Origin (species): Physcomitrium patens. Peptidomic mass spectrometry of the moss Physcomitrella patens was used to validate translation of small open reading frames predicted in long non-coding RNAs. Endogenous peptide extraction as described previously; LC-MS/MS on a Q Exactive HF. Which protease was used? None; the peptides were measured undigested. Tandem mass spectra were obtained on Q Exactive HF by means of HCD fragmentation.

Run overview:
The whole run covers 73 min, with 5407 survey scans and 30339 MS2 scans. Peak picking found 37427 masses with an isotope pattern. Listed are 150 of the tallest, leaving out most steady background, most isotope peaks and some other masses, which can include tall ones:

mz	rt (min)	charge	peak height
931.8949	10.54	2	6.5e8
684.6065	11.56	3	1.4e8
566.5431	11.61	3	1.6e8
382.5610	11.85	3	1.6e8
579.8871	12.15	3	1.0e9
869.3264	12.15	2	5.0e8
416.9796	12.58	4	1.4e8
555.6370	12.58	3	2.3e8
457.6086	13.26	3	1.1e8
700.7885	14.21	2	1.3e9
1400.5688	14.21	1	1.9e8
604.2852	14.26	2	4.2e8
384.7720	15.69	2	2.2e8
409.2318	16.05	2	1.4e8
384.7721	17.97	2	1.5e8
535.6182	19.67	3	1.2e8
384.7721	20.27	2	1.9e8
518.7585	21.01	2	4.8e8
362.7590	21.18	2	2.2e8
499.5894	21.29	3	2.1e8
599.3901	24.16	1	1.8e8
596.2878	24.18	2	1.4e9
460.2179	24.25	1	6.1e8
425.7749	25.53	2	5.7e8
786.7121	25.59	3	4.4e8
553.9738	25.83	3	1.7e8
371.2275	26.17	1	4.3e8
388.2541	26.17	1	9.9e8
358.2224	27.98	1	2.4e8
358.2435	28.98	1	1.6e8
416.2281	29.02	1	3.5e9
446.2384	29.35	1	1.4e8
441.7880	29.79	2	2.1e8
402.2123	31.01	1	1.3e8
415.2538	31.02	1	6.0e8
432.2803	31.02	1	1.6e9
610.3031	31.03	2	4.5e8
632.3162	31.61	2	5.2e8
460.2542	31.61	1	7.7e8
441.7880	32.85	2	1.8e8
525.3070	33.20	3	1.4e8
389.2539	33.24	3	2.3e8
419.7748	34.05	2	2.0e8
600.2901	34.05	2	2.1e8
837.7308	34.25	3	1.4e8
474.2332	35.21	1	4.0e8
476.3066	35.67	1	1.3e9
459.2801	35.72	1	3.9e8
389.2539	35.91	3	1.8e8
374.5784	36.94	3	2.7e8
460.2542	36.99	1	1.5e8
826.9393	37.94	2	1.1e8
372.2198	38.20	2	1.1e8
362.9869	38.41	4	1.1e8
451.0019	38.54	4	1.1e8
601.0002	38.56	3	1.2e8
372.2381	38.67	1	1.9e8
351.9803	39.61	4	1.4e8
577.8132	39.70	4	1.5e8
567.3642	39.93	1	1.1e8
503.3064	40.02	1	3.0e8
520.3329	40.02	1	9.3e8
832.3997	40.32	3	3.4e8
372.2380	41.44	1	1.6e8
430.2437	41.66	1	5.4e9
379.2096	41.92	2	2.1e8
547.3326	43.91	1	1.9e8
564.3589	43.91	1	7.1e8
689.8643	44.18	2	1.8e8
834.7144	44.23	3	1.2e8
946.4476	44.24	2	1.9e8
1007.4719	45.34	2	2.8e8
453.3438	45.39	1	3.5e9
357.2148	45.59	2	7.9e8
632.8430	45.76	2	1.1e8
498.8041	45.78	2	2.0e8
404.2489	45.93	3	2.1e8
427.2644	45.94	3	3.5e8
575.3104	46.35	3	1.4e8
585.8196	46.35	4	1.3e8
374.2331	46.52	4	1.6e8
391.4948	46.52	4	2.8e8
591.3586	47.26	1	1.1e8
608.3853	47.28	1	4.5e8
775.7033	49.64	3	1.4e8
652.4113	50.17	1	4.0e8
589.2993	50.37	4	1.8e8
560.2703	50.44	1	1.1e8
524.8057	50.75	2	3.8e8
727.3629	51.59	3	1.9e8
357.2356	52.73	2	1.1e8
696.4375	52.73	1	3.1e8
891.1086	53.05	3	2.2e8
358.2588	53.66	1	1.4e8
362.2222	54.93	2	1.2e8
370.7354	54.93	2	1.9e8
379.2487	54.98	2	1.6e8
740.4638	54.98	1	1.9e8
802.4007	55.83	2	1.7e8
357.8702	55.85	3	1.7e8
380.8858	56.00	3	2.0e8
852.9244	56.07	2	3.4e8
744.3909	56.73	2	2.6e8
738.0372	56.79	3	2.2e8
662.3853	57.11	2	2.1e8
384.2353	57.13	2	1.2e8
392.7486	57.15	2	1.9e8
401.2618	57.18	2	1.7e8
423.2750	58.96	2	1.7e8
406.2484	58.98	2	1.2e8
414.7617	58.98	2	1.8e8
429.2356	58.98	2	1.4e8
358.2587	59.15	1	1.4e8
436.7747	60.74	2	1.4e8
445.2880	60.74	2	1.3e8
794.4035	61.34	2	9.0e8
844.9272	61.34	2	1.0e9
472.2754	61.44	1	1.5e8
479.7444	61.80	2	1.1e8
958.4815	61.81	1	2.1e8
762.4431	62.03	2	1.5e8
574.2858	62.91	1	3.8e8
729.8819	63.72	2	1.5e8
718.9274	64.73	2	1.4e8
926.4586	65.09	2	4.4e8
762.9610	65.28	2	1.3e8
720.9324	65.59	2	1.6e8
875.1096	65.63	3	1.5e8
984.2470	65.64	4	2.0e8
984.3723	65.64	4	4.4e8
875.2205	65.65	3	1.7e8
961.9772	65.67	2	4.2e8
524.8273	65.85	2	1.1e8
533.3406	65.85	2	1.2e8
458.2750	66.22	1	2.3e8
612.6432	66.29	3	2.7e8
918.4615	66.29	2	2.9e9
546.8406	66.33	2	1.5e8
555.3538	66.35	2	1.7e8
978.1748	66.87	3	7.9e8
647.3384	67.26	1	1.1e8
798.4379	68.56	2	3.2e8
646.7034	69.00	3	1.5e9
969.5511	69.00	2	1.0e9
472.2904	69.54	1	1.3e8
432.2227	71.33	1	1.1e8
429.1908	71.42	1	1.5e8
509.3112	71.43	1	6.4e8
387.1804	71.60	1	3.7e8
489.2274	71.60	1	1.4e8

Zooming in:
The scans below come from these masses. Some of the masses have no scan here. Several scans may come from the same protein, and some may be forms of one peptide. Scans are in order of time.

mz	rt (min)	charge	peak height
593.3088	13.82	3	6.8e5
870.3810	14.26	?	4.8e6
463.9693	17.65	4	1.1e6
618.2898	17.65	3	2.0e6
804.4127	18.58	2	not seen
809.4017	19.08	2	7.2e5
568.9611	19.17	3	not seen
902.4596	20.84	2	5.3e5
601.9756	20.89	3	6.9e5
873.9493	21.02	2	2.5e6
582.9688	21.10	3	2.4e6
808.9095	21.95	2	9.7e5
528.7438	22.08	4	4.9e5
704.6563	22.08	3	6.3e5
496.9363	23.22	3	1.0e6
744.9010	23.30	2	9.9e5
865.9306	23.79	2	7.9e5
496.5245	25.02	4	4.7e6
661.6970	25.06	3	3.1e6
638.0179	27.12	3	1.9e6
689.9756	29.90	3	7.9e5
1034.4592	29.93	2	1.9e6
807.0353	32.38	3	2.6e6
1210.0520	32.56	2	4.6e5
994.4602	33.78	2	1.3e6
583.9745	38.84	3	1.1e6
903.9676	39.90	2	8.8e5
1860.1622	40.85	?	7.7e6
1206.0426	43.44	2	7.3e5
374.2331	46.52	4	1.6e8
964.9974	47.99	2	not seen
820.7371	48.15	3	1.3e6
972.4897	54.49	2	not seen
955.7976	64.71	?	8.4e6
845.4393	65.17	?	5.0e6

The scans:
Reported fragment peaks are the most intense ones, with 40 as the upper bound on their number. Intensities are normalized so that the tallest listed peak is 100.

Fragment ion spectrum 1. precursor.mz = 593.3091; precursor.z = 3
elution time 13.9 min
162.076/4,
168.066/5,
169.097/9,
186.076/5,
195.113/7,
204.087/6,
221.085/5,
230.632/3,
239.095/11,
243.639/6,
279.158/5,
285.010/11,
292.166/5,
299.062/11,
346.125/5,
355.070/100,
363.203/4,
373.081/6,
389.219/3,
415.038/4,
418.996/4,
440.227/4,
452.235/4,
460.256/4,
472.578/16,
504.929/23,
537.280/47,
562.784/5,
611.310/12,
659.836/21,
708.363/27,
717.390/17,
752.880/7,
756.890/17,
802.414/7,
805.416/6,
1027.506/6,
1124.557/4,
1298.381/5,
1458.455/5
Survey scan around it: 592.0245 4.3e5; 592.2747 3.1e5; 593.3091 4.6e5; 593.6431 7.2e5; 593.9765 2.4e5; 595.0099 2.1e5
Peptide call: PAPPPPPPPAQEKKPDD
Probability correct: 0.99
Marked peaks: 169.10 [b2] | 292.17 [int PPP] | 346.13 [y3] | 363.20 [b4] | 389.22 [int PPPP] | 460.26 [b5] | 504.93 [y14^3+] | 537.28 [y15^3+] | 562.78 [y10^2+] | 611.31 [y11^2+] | 659.84 [y12^2+] | 708.36 [y13^2+] | 756.89 [y14^2+] | 805.42 [y15^2+] | 1027.51 [y9] | 1124.56 [y10]

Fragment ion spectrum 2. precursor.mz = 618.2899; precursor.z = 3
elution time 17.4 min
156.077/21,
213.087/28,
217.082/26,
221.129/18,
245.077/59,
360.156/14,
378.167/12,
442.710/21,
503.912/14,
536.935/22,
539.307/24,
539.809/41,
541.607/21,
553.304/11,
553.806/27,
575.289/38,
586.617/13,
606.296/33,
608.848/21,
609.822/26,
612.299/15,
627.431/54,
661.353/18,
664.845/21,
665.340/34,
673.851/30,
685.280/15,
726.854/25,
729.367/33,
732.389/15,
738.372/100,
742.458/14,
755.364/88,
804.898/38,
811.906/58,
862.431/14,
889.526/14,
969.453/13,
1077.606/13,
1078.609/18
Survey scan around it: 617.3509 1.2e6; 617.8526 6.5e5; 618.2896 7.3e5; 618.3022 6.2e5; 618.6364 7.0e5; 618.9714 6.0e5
Peptide call: DEVGPEVKDAKVDDAEH
Probability correct: 0.90
Marked peaks: 156.08 [y1] | 217.08 [a2] | 245.08 [b2] | 442.71 [y8^2+] | 503.91 [y14^3+] | 536.94 [y15^3+] | 685.28 [y6] | 726.85 [y13^2+] | 755.36 [y14^2+] | 804.90 [y15^2+] | 969.45 [b9]

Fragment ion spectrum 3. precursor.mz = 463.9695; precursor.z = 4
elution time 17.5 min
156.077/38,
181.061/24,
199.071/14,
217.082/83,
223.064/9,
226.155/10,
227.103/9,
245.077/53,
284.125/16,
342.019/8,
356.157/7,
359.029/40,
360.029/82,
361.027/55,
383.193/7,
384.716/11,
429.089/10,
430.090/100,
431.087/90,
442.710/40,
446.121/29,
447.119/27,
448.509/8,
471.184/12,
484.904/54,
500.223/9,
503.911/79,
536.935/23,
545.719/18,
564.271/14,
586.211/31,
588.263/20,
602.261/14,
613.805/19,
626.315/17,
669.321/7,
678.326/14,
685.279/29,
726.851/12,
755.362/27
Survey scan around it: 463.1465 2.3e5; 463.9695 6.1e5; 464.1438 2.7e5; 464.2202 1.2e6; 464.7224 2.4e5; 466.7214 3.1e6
The same neutral mass as scan 2, at another charge and at about the same time. The peaks in common include that scan's b2, y1, y6, y8^2+, y13^2+, y14^2+, y14^3+ and y15^3+.
Peptide call: DEVGPEVKDAKVDDAEH
Probability correct: 0.99
Marked peaks: 156.08 [y1] | 217.08 [a2] | 227.10 [int PE] | 245.08 [b2] | 284.13 [int GPE] | 356.16 [y3] | 383.19 [int EVGP] | 442.71 [y8^2+] | 471.18 [y4] | 484.90 [y13^3+] | 500.22 [y9^2+] | 503.91 [y14^3+] | 536.94 [y15^3+] | 564.27 [y10^2+] | 586.21 [y5] | 613.81 [y11^2+] | 669.32 [y12-18^2+] | 678.33 [y12^2+] | 685.28 [y6] | 726.85 [y13^2+] | 755.36 [y14^2+]

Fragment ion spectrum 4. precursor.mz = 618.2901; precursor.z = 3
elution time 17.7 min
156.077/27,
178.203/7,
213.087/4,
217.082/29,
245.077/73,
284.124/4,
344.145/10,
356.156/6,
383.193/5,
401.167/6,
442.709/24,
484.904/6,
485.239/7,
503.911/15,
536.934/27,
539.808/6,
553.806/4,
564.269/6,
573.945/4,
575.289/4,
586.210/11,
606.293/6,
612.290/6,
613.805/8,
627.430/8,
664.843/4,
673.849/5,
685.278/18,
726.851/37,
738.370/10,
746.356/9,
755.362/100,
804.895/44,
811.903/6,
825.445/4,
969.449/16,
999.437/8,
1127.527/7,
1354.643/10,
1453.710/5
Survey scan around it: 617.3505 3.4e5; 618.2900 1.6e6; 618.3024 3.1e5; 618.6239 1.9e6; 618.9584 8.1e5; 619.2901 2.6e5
Same neutral mass as scan 3, at another charge and at about the same time. The peaks in common include that scan's y6, y8^2+, y10^2+, y11^2+, y13^2+, y14^2+, y14^3+ and y15^3+.
Peptide call: DEVGPEVKDAKVDDAEH
Probability correct: 0.99
Marked peaks: 156.08 [y1] | 217.08 [a2] | 245.08 [b2] | 284.12 [int GPE] | 344.15 [b3] | 356.16 [y3] | 383.19 [int EVGP] | 401.17 [b4] | 442.71 [y8^2+] | 503.91 [y14^3+] | 536.93 [y15^3+] | 564.27 [y10^2+] | 586.21 [y5] | 612.29 [p-18^3+] | 613.81 [y11^2+] | 685.28 [y6] | 726.85 [y13^2+] | 746.36 [y14-18^2+] | 755.36 [y14^2+] | 804.90 [y15^2+] | 969.45 [b9] | 999.44 [y9] | 1127.53 [y10]

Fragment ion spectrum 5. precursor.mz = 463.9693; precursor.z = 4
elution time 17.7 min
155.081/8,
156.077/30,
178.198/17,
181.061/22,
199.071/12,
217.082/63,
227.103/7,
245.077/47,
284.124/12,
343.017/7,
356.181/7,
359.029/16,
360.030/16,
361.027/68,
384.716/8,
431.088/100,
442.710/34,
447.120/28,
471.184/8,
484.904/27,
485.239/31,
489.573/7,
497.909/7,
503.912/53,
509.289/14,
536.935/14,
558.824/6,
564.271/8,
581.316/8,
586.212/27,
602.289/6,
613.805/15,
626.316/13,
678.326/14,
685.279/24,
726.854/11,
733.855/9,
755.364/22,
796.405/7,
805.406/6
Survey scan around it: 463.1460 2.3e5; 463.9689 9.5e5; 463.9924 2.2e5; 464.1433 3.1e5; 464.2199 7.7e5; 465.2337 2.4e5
The same neutral mass as scan 2, at another charge and at about the same time. Recurring here: scan 2's b2, y1, y6, y8^2+, y13^2+, y14^2+, y14^3+ and y15^3+.
Peptide call: DEVGPEVKDAKVDDAEH
Probability correct: 0.99
Marked peaks: 155.08 [int GP] | 156.08 [y1] | 217.08 [a2] | 227.10 [int PE] | 245.08 [b2] | 284.12 [int GPE] | 442.71 [y8^2+] | 471.18 [y4] | 484.90 [y13^3+] | 485.24 [y13^3+ isotope] | 503.91 [y14^3+] | 536.94 [y15^3+] | 564.27 [y10^2+] | 586.21 [y5] | 613.81 [y11^2+] | 678.33 [y12^2+] | 685.28 [y6] | 726.85 [y13^2+] | 755.36 [y14^2+]

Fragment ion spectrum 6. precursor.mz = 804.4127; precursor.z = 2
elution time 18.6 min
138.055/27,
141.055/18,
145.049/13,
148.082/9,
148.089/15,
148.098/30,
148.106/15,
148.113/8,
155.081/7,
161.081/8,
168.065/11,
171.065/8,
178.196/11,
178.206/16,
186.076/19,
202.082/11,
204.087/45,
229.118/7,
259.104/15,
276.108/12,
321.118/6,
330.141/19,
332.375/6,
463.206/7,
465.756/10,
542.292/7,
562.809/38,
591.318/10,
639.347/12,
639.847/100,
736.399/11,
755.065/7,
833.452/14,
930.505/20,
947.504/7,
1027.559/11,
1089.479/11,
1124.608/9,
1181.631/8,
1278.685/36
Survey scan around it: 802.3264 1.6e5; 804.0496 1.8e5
Peptide call: NSGAPGPPPPPPPPGKSG
Probability correct: 0.99
Marked peaks: 155.08 [int PG] | 202.08 [b2] | 259.10 [b3] | 330.14 [b4] | 465.76 [y10^2+] | 542.29 [y6] | 562.81 [y12^2+] | 591.32 [y13^2+] | 639.35 [y7] | 639.85 [y14^2+] | 736.40 [y8] | 833.45 [y9] | 930.51 [y10] | 1027.56 [y11] | 1124.61 [y12] | 1181.63 [y13] | 1278.69 [y14]

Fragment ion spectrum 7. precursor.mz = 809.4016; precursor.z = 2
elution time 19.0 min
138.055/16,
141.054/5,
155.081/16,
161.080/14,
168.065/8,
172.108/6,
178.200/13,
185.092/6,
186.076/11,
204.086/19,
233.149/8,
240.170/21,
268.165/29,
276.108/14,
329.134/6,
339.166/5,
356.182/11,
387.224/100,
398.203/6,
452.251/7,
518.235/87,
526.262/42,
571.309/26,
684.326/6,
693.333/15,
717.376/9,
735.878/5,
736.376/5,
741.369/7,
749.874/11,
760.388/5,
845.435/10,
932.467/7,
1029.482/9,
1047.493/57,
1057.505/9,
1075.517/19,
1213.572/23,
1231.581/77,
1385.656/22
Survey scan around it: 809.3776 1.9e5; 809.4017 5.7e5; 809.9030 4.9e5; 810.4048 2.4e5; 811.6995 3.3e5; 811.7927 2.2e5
Peptide call: ALKSSTEQSDPSPGIT
Probability correct: 0.90
Marked peaks: 155.08 [int PG] | 185.09 [int PS] | 233.15 [y2] | 268.17 [int PGI] | 339.17 [int PSPG] | 387.22 [y4] | 452.25 [int PSPGI] | 571.31 [y6] | 684.33 [b14-18^2+] | 693.33 [b14^2+] | 717.38 [b7] | 749.87 [b15^2+] | 845.44 [b8] | 932.47 [b9] | 1029.48 [b10-18] | 1047.49 [b10] | 1213.57 [b12-18] | 1231.58 [b12] | 1385.66 [b14]

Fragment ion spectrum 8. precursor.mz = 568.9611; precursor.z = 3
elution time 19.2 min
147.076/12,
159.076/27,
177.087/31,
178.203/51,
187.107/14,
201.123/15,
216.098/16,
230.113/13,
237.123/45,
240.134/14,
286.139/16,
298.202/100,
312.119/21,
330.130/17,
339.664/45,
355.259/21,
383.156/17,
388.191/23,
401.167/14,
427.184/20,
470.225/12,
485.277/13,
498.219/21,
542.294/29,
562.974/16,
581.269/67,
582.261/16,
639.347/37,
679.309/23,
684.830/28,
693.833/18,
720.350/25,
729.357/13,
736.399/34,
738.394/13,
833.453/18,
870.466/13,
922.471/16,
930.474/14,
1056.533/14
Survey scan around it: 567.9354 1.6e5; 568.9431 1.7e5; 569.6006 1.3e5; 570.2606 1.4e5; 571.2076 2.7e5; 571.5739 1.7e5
Compared with scan 6, this peptide measures about 97.05 Da heavier. Recurring here: that scan's y6, y7, y8 and y9.
Peptide call: PNSGAPGPPPPPPPPGKSG
Probability correct: 0.90
Marked peaks: 216.10 [int SGA] | 542.29 [y6] | 581.27 [b7] | 639.35 [y7] | 736.40 [y8] | 738.39 [y17-18^2+] | 833.45 [y9]

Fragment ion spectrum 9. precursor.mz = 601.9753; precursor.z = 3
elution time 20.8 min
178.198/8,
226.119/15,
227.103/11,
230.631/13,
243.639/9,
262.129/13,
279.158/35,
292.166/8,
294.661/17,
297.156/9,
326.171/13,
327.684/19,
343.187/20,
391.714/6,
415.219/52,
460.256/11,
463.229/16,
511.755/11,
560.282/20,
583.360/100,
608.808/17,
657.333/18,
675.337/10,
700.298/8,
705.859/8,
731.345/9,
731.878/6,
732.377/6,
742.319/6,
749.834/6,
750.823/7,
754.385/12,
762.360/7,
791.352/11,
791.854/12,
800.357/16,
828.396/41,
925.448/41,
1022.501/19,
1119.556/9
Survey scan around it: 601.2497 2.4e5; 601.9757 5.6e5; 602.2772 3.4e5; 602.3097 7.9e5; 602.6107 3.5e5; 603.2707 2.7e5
Peptide call: GAPAPPPPPPPPSGGRPNSG
Probability correct: 0.99
Marked peaks: 226.12 [b3] | 292.17 [int PPP] | 297.16 [b4] | 460.26 [int PAPPP] | 463.23 [y10^2+] | 511.76 [y11^2+] | 560.28 [y12^2+] | 608.81 [y13^2+] | 657.33 [y14^2+] | 705.86 [y15^2+] | 731.35 [y8] | 754.39 [y16^2+] | 828.40 [y9] | 925.45 [y10] | 1022.50 [y11] | 1119.56 [y12]

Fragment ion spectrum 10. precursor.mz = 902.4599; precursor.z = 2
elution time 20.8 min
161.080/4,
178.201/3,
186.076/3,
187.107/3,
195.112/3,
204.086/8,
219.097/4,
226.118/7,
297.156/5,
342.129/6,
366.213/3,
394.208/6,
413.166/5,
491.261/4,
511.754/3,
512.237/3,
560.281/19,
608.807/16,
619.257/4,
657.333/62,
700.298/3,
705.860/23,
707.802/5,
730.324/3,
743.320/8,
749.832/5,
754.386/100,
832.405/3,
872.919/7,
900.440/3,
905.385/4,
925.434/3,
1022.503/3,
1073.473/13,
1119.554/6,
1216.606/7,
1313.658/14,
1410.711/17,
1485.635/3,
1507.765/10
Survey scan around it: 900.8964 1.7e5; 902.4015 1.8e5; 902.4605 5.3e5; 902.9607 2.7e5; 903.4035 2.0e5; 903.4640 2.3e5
The same neutral mass as scan 9, at another charge and at about the same time. Recurring here: that scan's y11, y11^2+, y12, y12^2+, y13^2+, y14^2+, y15^2+ and y16^2+.
Peptide call: GAPAPPPPPPPPSGGRPNSG
Probability correct: 0.90
Marked peaks: 195.11 [int PP] | 226.12 [b3] | 297.16 [b4] | 366.21 [a5] | 394.21 [b5] | 491.26 [b6] | 511.75 [y11^2+] | 560.28 [y12^2+] | 608.81 [y13^2+] | 657.33 [y14^2+] | 705.86 [y15^2+] | 754.39 [y16^2+] | 1022.50 [y11] | 1119.55 [y12] | 1216.61 [y13] | 1313.66 [y14] | 1410.71 [y15] | 1507.77 [y16]

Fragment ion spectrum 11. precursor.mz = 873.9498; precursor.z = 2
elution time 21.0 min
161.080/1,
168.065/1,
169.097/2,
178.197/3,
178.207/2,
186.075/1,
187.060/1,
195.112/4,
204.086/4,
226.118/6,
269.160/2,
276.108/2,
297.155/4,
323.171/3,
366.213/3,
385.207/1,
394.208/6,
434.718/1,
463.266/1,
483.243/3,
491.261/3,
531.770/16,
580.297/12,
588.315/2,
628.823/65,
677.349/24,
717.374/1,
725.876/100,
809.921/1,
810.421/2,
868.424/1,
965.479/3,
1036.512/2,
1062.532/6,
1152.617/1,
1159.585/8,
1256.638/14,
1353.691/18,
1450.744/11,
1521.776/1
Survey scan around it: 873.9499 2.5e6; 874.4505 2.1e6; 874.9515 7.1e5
Relative to scan 9, this peptide measures about 57.02 Da lighter. Shared peaks include that scan's b3 and b4. Shifted by that mass, divided by the ion's charge: that scan's y10 to 868.42 (y9 here), y10^2+ to 434.72 (y9^2+ here), y11 to 965.48 (y10 here), y11^2+ to 483.24 (y10^2+ here), y12 to 1062.53 (y11 here).
Peptide call: GAPAPPPPPPPPSGGRPNS
Probability correct: 0.99
Marked peaks: 169.10 [int AP] | 195.11 [int PP] | 226.12 [b3] | 269.16 [a4] | 297.16 [b4] | 366.21 [a5] | 394.21 [b5] | 434.72 [y9^2+] | 463.27 [a6] | 483.24 [y10^2+] | 491.26 [b6] | 531.77 [y11^2+] | 580.30 [y12^2+] | 588.32 [b7] | 628.82 [y13^2+] | 677.35 [y14^2+] | 725.88 [y15^2+] | 809.92 [y17^2+] | 810.42 [y17^2+ isotope] | 868.42 [y9] | 965.48 [y10] | 1062.53 [y11] | 1159.59 [y12] | 1256.64 [y13] | 1353.69 [y14] | 1450.74 [y15] | 1521.78 [y16]

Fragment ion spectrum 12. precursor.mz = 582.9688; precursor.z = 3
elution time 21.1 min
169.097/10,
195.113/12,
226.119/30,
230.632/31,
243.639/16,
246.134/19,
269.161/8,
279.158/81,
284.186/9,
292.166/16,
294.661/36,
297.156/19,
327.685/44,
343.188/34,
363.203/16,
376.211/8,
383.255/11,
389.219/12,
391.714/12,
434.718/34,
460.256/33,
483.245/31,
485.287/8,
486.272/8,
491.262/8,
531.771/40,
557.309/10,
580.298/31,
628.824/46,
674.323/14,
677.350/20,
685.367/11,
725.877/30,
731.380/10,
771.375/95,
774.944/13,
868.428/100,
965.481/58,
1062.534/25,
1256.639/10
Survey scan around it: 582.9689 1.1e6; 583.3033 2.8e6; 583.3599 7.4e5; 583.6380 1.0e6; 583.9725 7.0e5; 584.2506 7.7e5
The same neutral mass as scan 11, in a different charge state and at about the same time. The peaks in common include that scan's y10^2+, y11, y11^2+, y12^2+, y13, y13^2+, y14^2+ and y15^2+.
Peptide call: GAPAPPPPPPPPSGGRPNS
Probability correct: 0.99
Marked peaks: 169.10 [int AP] | 195.11 [int PP] | 226.12 [b3] | 269.16 [a4] | 292.17 [int PPP] | 297.16 [b4] | 363.20 [int PAPP] | 389.22 [int PPPP] | 434.72 [y9^2+] | 460.26 [int PAPPP] | 483.25 [y10^2+] | 486.27 [int PPPPP] | 491.26 [b6] | 531.77 [y11^2+] | 557.31 [int PAPPPP] | 580.30 [y12^2+] | 628.82 [y13^2+] | 674.32 [y7] | 677.35 [y14^2+] | 685.37 [b8] | 725.88 [y15^2+] | 771.38 [y8] | 868.43 [y9] | 965.48 [y10] | 1062.53 [y11] | 1256.64 [y13]

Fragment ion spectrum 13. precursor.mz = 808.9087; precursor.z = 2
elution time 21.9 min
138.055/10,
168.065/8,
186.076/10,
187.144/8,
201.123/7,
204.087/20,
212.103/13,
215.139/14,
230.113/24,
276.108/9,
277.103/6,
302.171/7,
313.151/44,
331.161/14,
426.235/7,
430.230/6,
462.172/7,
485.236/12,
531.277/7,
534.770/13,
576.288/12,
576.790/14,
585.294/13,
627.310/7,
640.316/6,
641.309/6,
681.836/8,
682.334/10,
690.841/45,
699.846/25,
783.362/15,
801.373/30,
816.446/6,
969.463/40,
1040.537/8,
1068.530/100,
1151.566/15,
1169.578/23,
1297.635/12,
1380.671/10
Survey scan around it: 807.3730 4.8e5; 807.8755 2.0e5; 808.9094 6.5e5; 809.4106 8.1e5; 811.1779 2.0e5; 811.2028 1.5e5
Peptide call: VTTTHSSSPAVTQTLS
Probability correct: 0.99
Marked peaks: 187.14 [int TL-28] | 201.12 [b2] | 212.10 [int TQ-18] | 215.14 [int TL] | 230.11 [int TQ] | 302.17 [b3] | 313.15 [int TQT-18] | 331.16 [int TQT] | 430.23 [y4-18] | 485.24 [b10^2+] | 531.28 [y5-18] | 534.77 [b11^2+] | 576.29 [b12-18^2+] | 576.79 [b12-18^2+ isotope] | 585.29 [b12^2+] | 627.31 [b6] | 640.32 [b13-18^2+] | 690.84 [b14-18^2+] | 699.85 [b14^2+] | 783.36 [b8-18] | 801.37 [b8] | 816.45 [y8] | 969.46 [b10] | 1040.54 [a11] | 1068.53 [b11] | 1151.57 [b12-18] | 1169.58 [b12] | 1297.64 [b13] | 1380.67 [b14-18]

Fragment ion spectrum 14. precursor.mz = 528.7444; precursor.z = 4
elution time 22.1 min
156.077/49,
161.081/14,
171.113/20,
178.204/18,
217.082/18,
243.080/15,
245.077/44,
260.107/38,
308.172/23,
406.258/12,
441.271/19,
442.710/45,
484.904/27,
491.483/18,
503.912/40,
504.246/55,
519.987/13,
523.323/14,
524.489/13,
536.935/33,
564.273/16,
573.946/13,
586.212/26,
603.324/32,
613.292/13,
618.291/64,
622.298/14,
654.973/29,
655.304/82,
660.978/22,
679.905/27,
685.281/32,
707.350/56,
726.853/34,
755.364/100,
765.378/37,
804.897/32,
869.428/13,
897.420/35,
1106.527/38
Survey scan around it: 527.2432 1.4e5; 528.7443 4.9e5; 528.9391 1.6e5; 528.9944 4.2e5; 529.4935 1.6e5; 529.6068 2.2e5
Compared with scan 3, the neutral mass is about 259.10 Da heavier. Recurring here: that scan's y6, y8^2+, y10^2+, y13^2+, y13^3+, y14^2+, y14^3+ and y15^3+.
Peptide call: MQDEVGPEVKDAKVDDAEH
Probability correct: 0.99
Marked peaks: 156.08 [y1] | 217.08 [int DE-28] | 243.08 [b2-17] | 245.08 [int DE] | 260.11 [b2] | 442.71 [y8^2+] | 484.90 [y13^3+] | 503.91 [y14^3+] | 504.25 [y14^3+ isotope] | 524.49 [p-17^4+] | 536.94 [y15^3+] | 564.27 [y10^2+] | 586.21 [y5] | 618.29 [y17^3+] | 660.98 [y18^3+] | 685.28 [y6] | 726.85 [y13^2+] | 755.36 [y14^2+] | 804.90 [y15^2+] | 869.43 [y16^2+]

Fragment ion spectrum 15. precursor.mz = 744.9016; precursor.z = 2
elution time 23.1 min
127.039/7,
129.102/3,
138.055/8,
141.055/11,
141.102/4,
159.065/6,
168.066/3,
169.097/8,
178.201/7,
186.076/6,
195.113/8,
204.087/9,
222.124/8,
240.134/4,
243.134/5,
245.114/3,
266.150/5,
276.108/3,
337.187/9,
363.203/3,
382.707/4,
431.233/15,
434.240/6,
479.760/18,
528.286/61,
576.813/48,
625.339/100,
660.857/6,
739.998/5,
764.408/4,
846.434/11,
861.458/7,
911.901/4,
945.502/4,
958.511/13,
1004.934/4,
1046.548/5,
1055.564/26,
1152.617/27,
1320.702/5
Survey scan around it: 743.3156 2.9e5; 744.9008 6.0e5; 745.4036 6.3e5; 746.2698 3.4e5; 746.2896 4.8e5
Peptide call: APAPPPPPPPPSGGRP
Probability correct: 0.90
Marked peaks: 141.10 [a2] | 169.10 [b2] | 195.11 [int PP] | 222.12 [b3-18] | 240.13 [b3] | 266.15 [int PAP] | 337.19 [b4] | 363.20 [int PAPP] | 382.71 [y8^2+] | 431.23 [y9^2+] | 434.24 [b5] | 479.76 [y10^2+] | 528.29 [y11^2+] | 576.81 [y12^2+] | 625.34 [y13^2+] | 660.86 [y14^2+] | 764.41 [y8] | 861.46 [y9] | 958.51 [y10] | 1055.56 [y11] | 1152.62 [y12] | 1320.70 [y14]

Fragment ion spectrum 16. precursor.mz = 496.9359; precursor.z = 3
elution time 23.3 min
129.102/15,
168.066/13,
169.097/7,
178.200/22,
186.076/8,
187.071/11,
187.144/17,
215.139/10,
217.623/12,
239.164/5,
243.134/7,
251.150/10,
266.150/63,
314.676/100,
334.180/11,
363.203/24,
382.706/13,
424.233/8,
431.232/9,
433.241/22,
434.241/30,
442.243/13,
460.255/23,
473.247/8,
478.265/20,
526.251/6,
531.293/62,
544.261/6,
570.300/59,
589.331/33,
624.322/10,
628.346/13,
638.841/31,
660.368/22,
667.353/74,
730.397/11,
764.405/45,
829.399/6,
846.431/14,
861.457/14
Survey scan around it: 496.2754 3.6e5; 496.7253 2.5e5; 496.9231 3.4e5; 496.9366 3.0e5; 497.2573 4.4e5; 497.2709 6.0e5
The same neutral mass as scan 15, at another charge and at about the same time. The peaks in common include scan 15's b2, b5, y8, y8^2+, y9 and y9^2+.
Peptide call: APAPPPPPPPPSGGRP
Probability correct: 0.98
Marked peaks: 169.10 [b2] | 266.15 [int PAP] | 334.18 [y7^2+] | 363.20 [int PAPP] | 382.71 [y8^2+] | 431.23 [y9^2+] | 434.24 [b5] | 460.26 [int PAPPP] | 473.25 [y5] | 531.29 [b6] | 570.30 [y6] | 628.35 [b7] | 667.35 [y7] | 764.41 [y8] | 861.46 [y9]

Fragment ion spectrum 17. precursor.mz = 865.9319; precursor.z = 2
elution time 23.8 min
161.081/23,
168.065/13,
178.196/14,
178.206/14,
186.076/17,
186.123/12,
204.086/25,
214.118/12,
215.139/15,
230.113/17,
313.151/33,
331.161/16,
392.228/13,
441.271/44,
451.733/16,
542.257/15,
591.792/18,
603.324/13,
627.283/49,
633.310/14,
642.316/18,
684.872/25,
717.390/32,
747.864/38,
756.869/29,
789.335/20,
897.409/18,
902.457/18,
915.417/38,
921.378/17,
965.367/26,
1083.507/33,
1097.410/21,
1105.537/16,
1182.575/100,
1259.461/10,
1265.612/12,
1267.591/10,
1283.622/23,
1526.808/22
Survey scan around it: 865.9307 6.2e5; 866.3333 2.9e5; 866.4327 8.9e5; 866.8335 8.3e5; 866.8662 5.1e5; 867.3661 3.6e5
Against scan 13, the neutral mass is about 114.05 Da heavier. Shifted by that mass, divided by the ion's charge: scan 13's b8 to 915.42 (b9 here), b10 to 1083.51 (b11 here), b10^2+ to 542.26 (b11^2+ here), b11 to 1182.58 (b12 here), b11^2+ to 591.79 (b12^2+ here).
Peptide call: NVTTTHSSSPAVTQTLS
Probability correct: 0.90
Marked peaks: 186.12 [a2] | 214.12 [b2] | 215.14 [int TL] | 230.11 [int TQ] | 313.15 [int TQT-18] | 331.16 [int TQT] | 542.26 [b11^2+] | 591.79 [b12^2+] | 633.31 [b13-18^2+] | 642.32 [b13^2+] | 747.86 [b15-18^2+] | 756.87 [b15^2+] | 897.41 [b9-18] | 915.42 [b9] | 1083.51 [b11] | 1182.58 [b12] | 1265.61 [b13-18] | 1283.62 [b13]

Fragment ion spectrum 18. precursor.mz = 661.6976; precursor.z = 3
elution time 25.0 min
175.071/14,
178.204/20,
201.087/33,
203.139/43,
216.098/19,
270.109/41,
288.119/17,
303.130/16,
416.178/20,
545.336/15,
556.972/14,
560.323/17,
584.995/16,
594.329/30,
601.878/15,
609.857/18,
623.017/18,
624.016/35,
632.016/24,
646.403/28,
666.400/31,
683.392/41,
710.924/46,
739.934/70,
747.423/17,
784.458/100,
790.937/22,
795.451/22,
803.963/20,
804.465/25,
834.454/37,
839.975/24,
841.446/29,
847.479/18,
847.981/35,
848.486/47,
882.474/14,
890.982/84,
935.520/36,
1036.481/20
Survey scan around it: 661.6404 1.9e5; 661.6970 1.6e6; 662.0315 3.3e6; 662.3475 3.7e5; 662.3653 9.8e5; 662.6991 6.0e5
Peptide call: [+42.0106]-ASSQFEGGKVRHKQVVLA
Probability correct: 0.90
Marked peaks: 175.07 [int SS] | 201.09 [b2] | 203.14 [y2] | 216.10 [int SQ] | 270.11 [b3-18] | 288.12 [b3] | 303.13 [int SSQ] | 416.18 [b4] | 624.02 [y17^3+] | 646.40 [y12^2+] | 710.92 [y13^2+] | 784.46 [y14^2+] | 839.98 [y15-17^2+] | 841.45 [b15^2+] | 848.49 [y15^2+] | 890.98 [b16^2+] | 935.52 [y17^2+]

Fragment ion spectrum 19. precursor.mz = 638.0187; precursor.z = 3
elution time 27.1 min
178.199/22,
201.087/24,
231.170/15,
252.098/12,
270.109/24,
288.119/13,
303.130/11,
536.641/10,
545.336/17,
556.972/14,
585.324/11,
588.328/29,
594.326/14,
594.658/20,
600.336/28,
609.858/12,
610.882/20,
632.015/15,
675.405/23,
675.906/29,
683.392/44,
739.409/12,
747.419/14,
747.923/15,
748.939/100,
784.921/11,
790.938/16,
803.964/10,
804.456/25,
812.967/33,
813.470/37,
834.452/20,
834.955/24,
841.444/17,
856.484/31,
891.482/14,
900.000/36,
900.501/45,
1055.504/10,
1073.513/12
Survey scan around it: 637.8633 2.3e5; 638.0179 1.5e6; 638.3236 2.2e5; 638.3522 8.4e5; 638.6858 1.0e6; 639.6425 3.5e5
Against scan 18, the neutral mass is about 71.04 Da lighter. Recurring here: that scan's b2, b3 and b15^2+. Moved by the same mass, divided by the ion's charge: that scan's y12^2+ to 610.88 (y11^2+ here), y13^2+ to 675.41 (y12^2+ here), y14^2+ to 748.94 (y13^2+ here), y15^2+ to 812.97 (y14^2+ here), y17^2+ to 900.00 (y16^2+ here).
Peptide call: [+42.0106]-ASSQFEGGKVRHKQVVL
Probability correct: 0.90
Marked peaks: 201.09 [b2] | 231.17 [y2] | 270.11 [b3-18] | 288.12 [b3] | 303.13 [int SSQ] | 600.34 [y16^3+] | 610.88 [y11^2+] | 632.02 [p-18^3+] | 675.41 [y12^2+] | 675.91 [y12^2+ isotope] | 748.94 [y13^2+] | 803.96 [y14-18^2+] | 804.46 [y14-17^2+] | 812.97 [y14^2+] | 813.47 [y14^2+ isotope] | 841.44 [b15^2+] | 856.48 [y15^2+] | 891.48 [y16-17^2+] | 900.00 [y16^2+] | 900.50 [y16^2+ isotope]

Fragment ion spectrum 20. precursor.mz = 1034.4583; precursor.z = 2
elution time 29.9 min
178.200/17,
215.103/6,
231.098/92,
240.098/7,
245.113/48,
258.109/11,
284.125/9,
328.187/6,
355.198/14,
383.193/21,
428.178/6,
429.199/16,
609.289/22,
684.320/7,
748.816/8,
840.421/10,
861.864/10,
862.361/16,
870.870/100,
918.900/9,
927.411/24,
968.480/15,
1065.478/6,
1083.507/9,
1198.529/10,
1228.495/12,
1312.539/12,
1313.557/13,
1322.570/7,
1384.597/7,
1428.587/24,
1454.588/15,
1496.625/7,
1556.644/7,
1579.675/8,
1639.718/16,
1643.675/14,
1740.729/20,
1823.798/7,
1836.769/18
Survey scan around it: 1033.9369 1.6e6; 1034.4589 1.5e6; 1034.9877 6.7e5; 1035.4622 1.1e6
Peptide call: VDLPSQDDDDGARGPTPSPE
Probability correct: 0.99
Marked peaks: 215.10 [b2] | 245.11 [y2] | 328.19 [b3] | 428.18 [int PSQD] | 429.20 [y4] | 609.29 [y6-18] | 684.32 [y7] | 840.42 [y8] | 861.86 [y17-18^2+] | 862.36 [y17-17^2+] | 870.87 [y17^2+] | 918.90 [y18-17^2+] | 927.41 [y18^2+] | 968.48 [y10] | 1083.51 [y11] | 1198.53 [y12] | 1228.50 [b12] | 1313.56 [y13] | 1384.60 [b13] | 1428.59 [y14] | 1556.64 [y15] | 1639.72 [b16] | 1643.68 [y16] | 1740.73 [y17] | 1823.80 [b18]
Likely also present: APDVPEPETEQEQEQEPD [z=2] - 231.10 [y2] | 284.13 [b3] | 383.19 [b4] | 1065.48 [b10] | 1322.57 [b12] | 1579.68 [b14] | 1836.77 [b16]

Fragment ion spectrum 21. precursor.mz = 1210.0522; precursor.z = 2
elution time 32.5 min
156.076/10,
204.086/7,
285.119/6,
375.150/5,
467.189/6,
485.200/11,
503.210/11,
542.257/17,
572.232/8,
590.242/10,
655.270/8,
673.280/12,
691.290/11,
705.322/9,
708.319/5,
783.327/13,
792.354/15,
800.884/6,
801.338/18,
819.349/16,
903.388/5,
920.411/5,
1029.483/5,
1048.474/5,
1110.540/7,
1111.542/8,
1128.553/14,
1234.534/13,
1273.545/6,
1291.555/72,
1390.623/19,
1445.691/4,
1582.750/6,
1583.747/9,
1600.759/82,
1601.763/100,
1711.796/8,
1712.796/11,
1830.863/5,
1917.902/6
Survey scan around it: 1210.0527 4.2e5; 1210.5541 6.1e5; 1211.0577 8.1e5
Peptide call: GATSGESTQPLVGGEQQSYGTVEH
Probability correct: 0.99
Marked peaks: 156.08 [y1] | 285.12 [y2] | 375.15 [int TSGE] | 485.20 [b6-18] | 503.21 [b6] | 542.26 [y5] | 572.23 [b7-18] | 590.24 [b7] | 673.28 [b8-18] | 691.29 [b8] | 705.32 [y6] | 792.35 [y7] | 800.88 [y15^2+] | 801.34 [b9-18] | 819.35 [b9] | 903.39 [y8-17] | 920.41 [y8] | 1029.48 [b11] | 1048.47 [y9] | 1110.54 [b12-18] | 1111.54 [b12-18 isotope] | 1128.55 [b12] | 1234.53 [y11] | 1273.55 [y12-18] | 1291.56 [y12] | 1390.62 [y13] | 1582.75 [y15-18] | 1583.75 [y15-17] | 1600.76 [y15] | 1601.76 [y15 isotope] | 1711.80 [y16-17] | 1712.80 [y16-17 isotope]

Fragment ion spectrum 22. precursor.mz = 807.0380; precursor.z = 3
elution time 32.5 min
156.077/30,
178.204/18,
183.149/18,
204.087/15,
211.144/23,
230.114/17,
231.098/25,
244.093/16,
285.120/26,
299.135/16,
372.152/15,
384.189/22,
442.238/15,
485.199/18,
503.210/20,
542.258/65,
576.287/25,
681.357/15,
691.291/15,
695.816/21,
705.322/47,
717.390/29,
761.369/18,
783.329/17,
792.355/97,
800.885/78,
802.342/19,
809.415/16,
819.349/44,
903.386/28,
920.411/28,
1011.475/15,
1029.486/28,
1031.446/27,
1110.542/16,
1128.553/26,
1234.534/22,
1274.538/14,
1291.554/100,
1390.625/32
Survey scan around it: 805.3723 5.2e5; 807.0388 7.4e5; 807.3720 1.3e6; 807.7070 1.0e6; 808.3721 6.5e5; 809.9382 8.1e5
Same neutral mass as scan 21, in a different charge state and at about the same time. Shared peaks include that scan's y5, y6, y7, y8, y11, y12, y13 and y15^2+.
Peptide call: GATSGESTQPLVGGEQQSYGTVEH
Probability correct: 0.99
Marked peaks: 156.08 [y1] | 183.15 [int PL-28] | 211.14 [int PL] | 230.11 [b3] | 244.09 [int GGE] | 285.12 [y2] | 299.14 [b4-18] | 372.15 [int GGEQ] | 384.19 [y3] | 485.20 [b6-18] | 503.21 [b6] | 542.26 [y5] | 691.29 [b8] | 695.82 [y13^2+] | 705.32 [y6] | 792.36 [y7] | 800.89 [y15^2+] | 819.35 [b9] | 903.39 [y8-17] | 920.41 [y8] | 1011.48 [b11-18] | 1029.49 [b11] | 1031.45 [y9-17] | 1110.54 [b12-18] | 1128.55 [b12] | 1234.53 [y11] | 1274.54 [y12-17] | 1291.55 [y12] | 1390.63 [y13]

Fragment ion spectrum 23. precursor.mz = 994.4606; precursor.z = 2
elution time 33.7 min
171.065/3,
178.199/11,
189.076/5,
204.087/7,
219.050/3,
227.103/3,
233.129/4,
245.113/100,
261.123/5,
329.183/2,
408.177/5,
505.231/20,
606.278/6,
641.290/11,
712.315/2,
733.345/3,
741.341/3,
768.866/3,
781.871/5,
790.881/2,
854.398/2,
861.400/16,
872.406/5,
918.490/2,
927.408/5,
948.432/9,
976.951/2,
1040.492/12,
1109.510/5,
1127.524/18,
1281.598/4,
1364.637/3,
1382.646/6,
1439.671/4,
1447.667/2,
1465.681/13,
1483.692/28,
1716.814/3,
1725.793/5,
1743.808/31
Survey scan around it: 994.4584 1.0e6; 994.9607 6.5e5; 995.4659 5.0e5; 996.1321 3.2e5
Peptide call: AKEPEGEGEISPGTTPYPE
Probability correct: 0.99
Marked peaks: 227.10 [y2-18] | 233.13 [int PY-28] | 245.11 [y2] | 261.12 [int PY] | 329.18 [b3] | 408.18 [y3] | 505.23 [y4] | 606.28 [y5] | 733.35 [b15-18^2+] | 741.34 [b7] | 781.87 [b16-18^2+] | 790.88 [b16^2+] | 861.40 [y8] | 872.41 [b17^2+] | 927.41 [b9] | 948.43 [y9] | 1040.49 [b10] | 1109.51 [b11-18] | 1127.52 [b11] | 1281.60 [b13] | 1364.64 [b14-18] | 1382.65 [b14] | 1465.68 [b15-18] | 1483.69 [b15] | 1725.79 [b17-18] | 1743.81 [b17]

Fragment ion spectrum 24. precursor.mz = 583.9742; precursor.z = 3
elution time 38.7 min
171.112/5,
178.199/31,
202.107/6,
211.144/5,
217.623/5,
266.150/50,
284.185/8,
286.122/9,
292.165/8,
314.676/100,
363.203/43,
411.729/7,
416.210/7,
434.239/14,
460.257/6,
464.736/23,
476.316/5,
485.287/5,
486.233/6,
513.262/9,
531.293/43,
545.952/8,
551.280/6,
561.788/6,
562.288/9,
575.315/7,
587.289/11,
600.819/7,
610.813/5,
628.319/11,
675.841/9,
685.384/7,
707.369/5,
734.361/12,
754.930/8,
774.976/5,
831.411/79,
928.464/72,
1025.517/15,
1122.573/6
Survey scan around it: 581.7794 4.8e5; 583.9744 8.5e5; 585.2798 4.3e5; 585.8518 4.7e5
Peptide call: APAPPPPPPPPFGGRPNS
Probability correct: 0.98
Marked peaks: 266.15 [int PAP] | 292.17 [int PPP] | 363.20 [int PAPP] | 416.21 [y8^2+] | 434.24 [b5] | 460.26 [int PAPPP] | 464.74 [y9^2+] | 513.26 [y10^2+] | 531.29 [b6] | 561.79 [y11^2+] | 587.29 [y6] | 707.37 [y14^2+] | 734.36 [y7] | 831.41 [y8] | 928.46 [y9] | 1025.52 [y10] | 1122.57 [y11]

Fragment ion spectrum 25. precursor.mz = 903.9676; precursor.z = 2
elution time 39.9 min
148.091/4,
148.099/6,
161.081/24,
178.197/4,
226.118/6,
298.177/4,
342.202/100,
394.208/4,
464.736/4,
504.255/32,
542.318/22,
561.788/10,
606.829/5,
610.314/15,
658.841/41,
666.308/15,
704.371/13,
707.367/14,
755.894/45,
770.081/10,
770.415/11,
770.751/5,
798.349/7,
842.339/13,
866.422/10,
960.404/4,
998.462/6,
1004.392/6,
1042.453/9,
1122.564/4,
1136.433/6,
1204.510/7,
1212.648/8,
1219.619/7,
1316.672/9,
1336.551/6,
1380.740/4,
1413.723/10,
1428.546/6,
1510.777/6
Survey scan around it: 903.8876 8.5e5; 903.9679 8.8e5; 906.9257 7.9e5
Against scan 24, this peptide measures about 57.02 Da heavier. Shared peaks include that scan's y9^2+, y11, y11^2+ and y14^2+.
Peptide call: GAPAPPPPPPPPFGGRPNS
Probability correct: 0.90
Marked peaks: 226.12 [b3] | 394.21 [b5] | 464.74 [y9^2+] | 504.26 [y10-18^2+] | 561.79 [y11^2+] | 610.31 [y12^2+] | 658.84 [y13^2+] | 707.37 [y14^2+] | 755.89 [y15^2+] | 1122.56 [y11] | 1219.62 [y12] | 1316.67 [y13] | 1413.72 [y14] | 1510.78 [y15]

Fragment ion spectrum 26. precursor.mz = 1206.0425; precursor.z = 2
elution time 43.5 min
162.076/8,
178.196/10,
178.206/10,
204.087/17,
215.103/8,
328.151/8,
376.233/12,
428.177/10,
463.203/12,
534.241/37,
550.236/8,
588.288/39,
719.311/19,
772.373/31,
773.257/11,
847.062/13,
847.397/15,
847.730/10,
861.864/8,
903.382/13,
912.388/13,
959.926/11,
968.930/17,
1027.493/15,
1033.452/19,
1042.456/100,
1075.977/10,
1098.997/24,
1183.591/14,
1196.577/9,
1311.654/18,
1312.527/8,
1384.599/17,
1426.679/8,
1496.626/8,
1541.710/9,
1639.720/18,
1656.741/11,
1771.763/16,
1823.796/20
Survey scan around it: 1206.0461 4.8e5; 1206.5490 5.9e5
Relative to scan 20, the neutral mass is about 343.17 Da heavier. The peaks in common include scan 20's b2, b13, b16 and b18. Moved by the same mass: scan 20's y2 to 588.29 (y5 here), y4 to 772.37 (y7 here), y7 to 1027.49 (y10 here), y8 to 1183.59 (y11 here), y10 to 1311.65 (y13 here).
Peptide call: VDLPSQDDDDGARGPTPSPETLE
Probability correct: 0.99
Marked peaks: 215.10 [b2] | 328.15 [int PET] | 428.18 [int PSQD] | 588.29 [y5] | 772.37 [y7] | 1027.49 [y10] | 1033.45 [y20-18^2+] | 1042.46 [y20^2+] | 1075.98 [b21^2+] | 1099.00 [y21^2+] | 1183.59 [y11] | 1311.65 [y13] | 1384.60 [b13] | 1426.68 [y14] | 1541.71 [y15] | 1639.72 [b16] | 1656.74 [y16] | 1771.76 [y17] | 1823.80 [b18]

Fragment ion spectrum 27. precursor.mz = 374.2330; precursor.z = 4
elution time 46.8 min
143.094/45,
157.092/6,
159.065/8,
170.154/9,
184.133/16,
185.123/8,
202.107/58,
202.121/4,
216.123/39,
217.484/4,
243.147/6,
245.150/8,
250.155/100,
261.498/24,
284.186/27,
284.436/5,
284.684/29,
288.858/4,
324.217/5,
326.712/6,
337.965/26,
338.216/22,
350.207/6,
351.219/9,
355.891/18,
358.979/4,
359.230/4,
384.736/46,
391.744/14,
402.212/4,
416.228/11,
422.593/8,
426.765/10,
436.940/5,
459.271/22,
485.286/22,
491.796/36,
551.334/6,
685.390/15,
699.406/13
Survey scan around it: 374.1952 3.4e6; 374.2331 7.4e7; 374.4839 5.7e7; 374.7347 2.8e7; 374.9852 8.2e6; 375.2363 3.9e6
Peptide call: unassigned

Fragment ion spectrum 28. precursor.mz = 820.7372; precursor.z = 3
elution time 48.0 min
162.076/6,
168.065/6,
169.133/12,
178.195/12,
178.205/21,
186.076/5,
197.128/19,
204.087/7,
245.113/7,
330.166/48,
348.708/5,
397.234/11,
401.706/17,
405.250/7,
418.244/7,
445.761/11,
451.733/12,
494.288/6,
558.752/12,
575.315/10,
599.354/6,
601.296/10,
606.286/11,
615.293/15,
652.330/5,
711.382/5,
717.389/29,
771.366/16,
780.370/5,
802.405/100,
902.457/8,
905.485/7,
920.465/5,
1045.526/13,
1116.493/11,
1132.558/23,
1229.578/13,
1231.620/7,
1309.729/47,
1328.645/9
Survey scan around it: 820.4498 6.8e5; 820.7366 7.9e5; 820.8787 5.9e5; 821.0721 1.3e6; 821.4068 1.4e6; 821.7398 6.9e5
Peptide call: [+42.0106]-SKGYHSLGDEIVSGSVPVAASSDR
Probability correct: 0.90
Marked peaks: 169.13 [int VP-28] | 197.13 [int VP] | 401.71 [y8^2+] | 558.75 [b10^2+] | 606.29 [y6] | 615.29 [b5] | 771.37 [b15-18^2+] | 780.37 [b15^2+] | 802.41 [y8] | 1045.53 [y11] | 1116.49 [b10] | 1132.56 [y12] | 1229.58 [b11] | 1231.62 [y13] | 1328.65 [b12]

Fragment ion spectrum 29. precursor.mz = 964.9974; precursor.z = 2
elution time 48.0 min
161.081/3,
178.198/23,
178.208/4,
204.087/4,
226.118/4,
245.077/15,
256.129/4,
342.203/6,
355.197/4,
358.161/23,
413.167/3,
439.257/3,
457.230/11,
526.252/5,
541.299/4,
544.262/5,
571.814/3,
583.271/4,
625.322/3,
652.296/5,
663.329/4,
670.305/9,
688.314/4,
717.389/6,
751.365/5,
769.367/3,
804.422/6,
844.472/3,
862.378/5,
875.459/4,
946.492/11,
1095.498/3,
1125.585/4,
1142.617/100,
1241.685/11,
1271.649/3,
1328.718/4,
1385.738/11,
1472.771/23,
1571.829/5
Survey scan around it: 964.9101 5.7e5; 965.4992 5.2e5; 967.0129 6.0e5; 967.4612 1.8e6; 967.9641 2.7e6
Peptide call: DEIVSGSVPVAASSDRVLQ
Probability correct: 0.99
Marked peaks: 245.08 [b2] | 342.20 [y3-17] | 358.16 [b3] | 457.23 [b4] | 526.25 [b5-18] | 544.26 [b5] | 571.81 [y11^2+] | 583.27 [b6-18] | 670.31 [b7-18] | 688.31 [b7] | 717.39 [y6] | 769.37 [b8-18] | 804.42 [y7] | 875.46 [y8] | 946.49 [y9] | 1125.59 [b12] | 1142.62 [y11] | 1241.69 [y12] | 1328.72 [y13] | 1385.74 [y14] | 1472.77 [y15] | 1571.83 [y16]

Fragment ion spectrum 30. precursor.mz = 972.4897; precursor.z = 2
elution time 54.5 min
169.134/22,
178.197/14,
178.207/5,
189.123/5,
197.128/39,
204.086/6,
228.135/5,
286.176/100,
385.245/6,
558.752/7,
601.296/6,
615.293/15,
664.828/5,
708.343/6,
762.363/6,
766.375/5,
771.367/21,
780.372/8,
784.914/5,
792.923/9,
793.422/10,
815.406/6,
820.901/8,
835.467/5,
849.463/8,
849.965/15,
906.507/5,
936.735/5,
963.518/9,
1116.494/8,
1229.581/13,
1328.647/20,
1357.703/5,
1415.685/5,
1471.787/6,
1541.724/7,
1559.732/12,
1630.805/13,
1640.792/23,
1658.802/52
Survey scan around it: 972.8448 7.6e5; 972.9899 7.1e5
Compared with scan 28, the neutral mass is about 516.22 Da lighter. The peaks in common include that scan's b5, b10, b10^2+, b11, b12 and b15^2+. Shifted by that mass: scan 28's y8 to 286.18 (y3 here).
Peptide call: [+42.0106]-SKGYHSLGDEIVSGSVPVA
Probability correct: 0.99
Marked peaks: 169.13 [int VP-28] | 189.12 [y2] | 197.13 [int VP] | 286.18 [y3] | 385.25 [y4] | 558.75 [b10^2+] | 615.29 [b5] | 664.83 [b12^2+] | 708.34 [b13^2+] | 771.37 [b15-18^2+] | 780.37 [b15^2+] | 815.41 [b7] | 820.90 [b16-18^2+] | 1116.49 [b10] | 1229.58 [b11] | 1328.65 [b12] | 1415.69 [b13] | 1541.72 [b15-18] | 1559.73 [b15] | 1630.81 [a16] | 1640.79 [b16-18] | 1658.80 [b16]

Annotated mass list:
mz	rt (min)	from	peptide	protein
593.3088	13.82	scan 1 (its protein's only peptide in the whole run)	PAPPPPPPPAQEKKPDD	HMA domain-containing protein (A0A2K1J940) (rests on one peptide)
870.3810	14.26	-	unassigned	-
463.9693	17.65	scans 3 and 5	DEVGPEVKDAKVDDAEH	14-3-3 domain-containing protein (A9SFJ9)
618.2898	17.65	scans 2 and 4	DEVGPEVKDAKVDDAEH	14-3-3 domain-containing protein (A9SFJ9)
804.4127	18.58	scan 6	NSGAPGPPPPPPPPGKSG	Formin-like protein (C7BGM9)
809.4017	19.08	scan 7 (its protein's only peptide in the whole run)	ALKSSTEQSDPSPGIT	Succinate dehydrogenase [ubiquinone] iron-sulfur subunit, mitochondrial (A0A2K1JQD8) (rests on one peptide)
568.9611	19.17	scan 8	PNSGAPGPPPPPPPPGKSG	Formin-like protein (C7BGM9)
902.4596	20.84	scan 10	GAPAPPPPPPPPSGGRPNSG	Formin-like protein (C7BGM9)
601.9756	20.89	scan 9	GAPAPPPPPPPPSGGRPNSG	Formin-like protein (C7BGM9)
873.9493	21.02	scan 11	GAPAPPPPPPPPSGGRPNS	Formin-like protein (C7BGM9)
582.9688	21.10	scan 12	GAPAPPPPPPPPSGGRPNS	Formin-like protein (C7BGM9)
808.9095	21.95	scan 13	VTTTHSSSPAVTQTLS	D-3-phosphoglycerate dehydrogenase (A0A2K1L7G3)
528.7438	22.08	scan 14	MQDEVGPEVKDAKVDDAEH	14-3-3 domain-containing protein (A9SFJ9)
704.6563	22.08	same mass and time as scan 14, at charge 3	MQDEVGPEVKDAKVDDAEH	14-3-3 domain-containing protein (A9SFJ9)
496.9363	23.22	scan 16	APAPPPPPPPPSGGRP	Formin-like protein (C7BGM9)
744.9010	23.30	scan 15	APAPPPPPPPPSGGRP	Formin-like protein (C7BGM9)
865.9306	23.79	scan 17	NVTTTHSSSPAVTQTLS	D-3-phosphoglycerate dehydrogenase (A0A2K1L7G3)
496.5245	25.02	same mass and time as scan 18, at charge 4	[+42.0106]-ASSQFEGGKVRHKQVVLA	Enoyl reductase (ER) domain-containing protein (A0A2K1JJD2)
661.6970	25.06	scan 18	[+42.0106]-ASSQFEGGKVRHKQVVLA	Enoyl reductase (ER) domain-containing protein (A0A2K1JJD2)
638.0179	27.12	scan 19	[+42.0106]-ASSQFEGGKVRHKQVVL	Enoyl reductase (ER) domain-containing protein (A0A2K1JJD2)
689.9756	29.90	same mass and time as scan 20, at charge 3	VDLPSQDDDDGARGPTPSPE	Protein TRIGALACTOSYLDIACYLGLYCEROL 1, chloroplastic (A0A7I4BPS1)
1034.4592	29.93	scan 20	VDLPSQDDDDGARGPTPSPE	Protein TRIGALACTOSYLDIACYLGLYCEROL 1, chloroplastic (A0A7I4BPS1)
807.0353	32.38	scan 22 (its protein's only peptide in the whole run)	GATSGESTQPLVGGEQQSYGTVEH	Uncharacterized protein (A0A2K1J512) (rests on one peptide)
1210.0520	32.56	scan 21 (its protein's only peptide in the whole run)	GATSGESTQPLVGGEQQSYGTVEH	Uncharacterized protein (A0A2K1J512) (rests on one peptide)
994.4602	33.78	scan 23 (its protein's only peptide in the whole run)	AKEPEGEGEISPGTTPYPE	ZZ-type domain-containing protein (A0A2K1KB23) (rests on one peptide)
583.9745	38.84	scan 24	APAPPPPPPPPFGGRPNS	Formin-like protein (C7BGM9)
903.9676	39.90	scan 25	GAPAPPPPPPPPFGGRPNS	Formin-like protein (C7BGM9)
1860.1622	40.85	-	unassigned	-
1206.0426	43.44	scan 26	VDLPSQDDDDGARGPTPSPETLE	Protein TRIGALACTOSYLDIACYLGLYCEROL 1, chloroplastic (A0A7I4BPS1)
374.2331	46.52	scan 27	unassigned	-
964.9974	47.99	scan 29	DEIVSGSVPVAASSDRVLQ	Protein YIP (A9TK53)
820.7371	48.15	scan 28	[+42.0106]-SKGYHSLGDEIVSGSVPVAASSDR	Protein YIP (A9TK53)
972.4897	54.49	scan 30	[+42.0106]-SKGYHSLGDEIVSGSVPVA	Protein YIP (A9TK53)
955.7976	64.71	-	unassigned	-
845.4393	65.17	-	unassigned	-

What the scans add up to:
- Scans 2, 3, 4, 5 and 14: 2 peptides of 14-3-3 domain-containing protein (LOC112276887, A9SFJ9). These scans cover residues 239-257 of its 257 residues.
- Scans 6, 8, 9, 10, 11, 12, 15, 16, 24 and 25: 7 peptides of Formin-like protein (C7BGM9). These scans cover residues 521-538, 558-576, 709-728 and 760-778 of its 1329 residues.
- Scans 13 and 17: 2 peptides of D-3-phosphoglycerate dehydrogenase (LOC112283302, A0A2K1L7G3). These scans cover residues 176-192 of its 749 residues.
- Scans 18 and 19: 2 peptides of Enoyl reductase (ER) domain-containing protein (LOC112291856, A0A2K1JJD2). These scans cover residues 2-19 of its 349 residues.
- Scans 20 and 26: 2 peptides of Protein TRIGALACTOSYLDIACYLGLYCEROL 1, chloroplastic (LOC112291045, A0A7I4BPS1). These scans cover residues 74-96 of its 367 residues.
- Scans 28, 29 and 30: 3 peptides of Protein YIP (LOC112283737, A9TK53). These scans cover residues 2-28 of its 287 residues.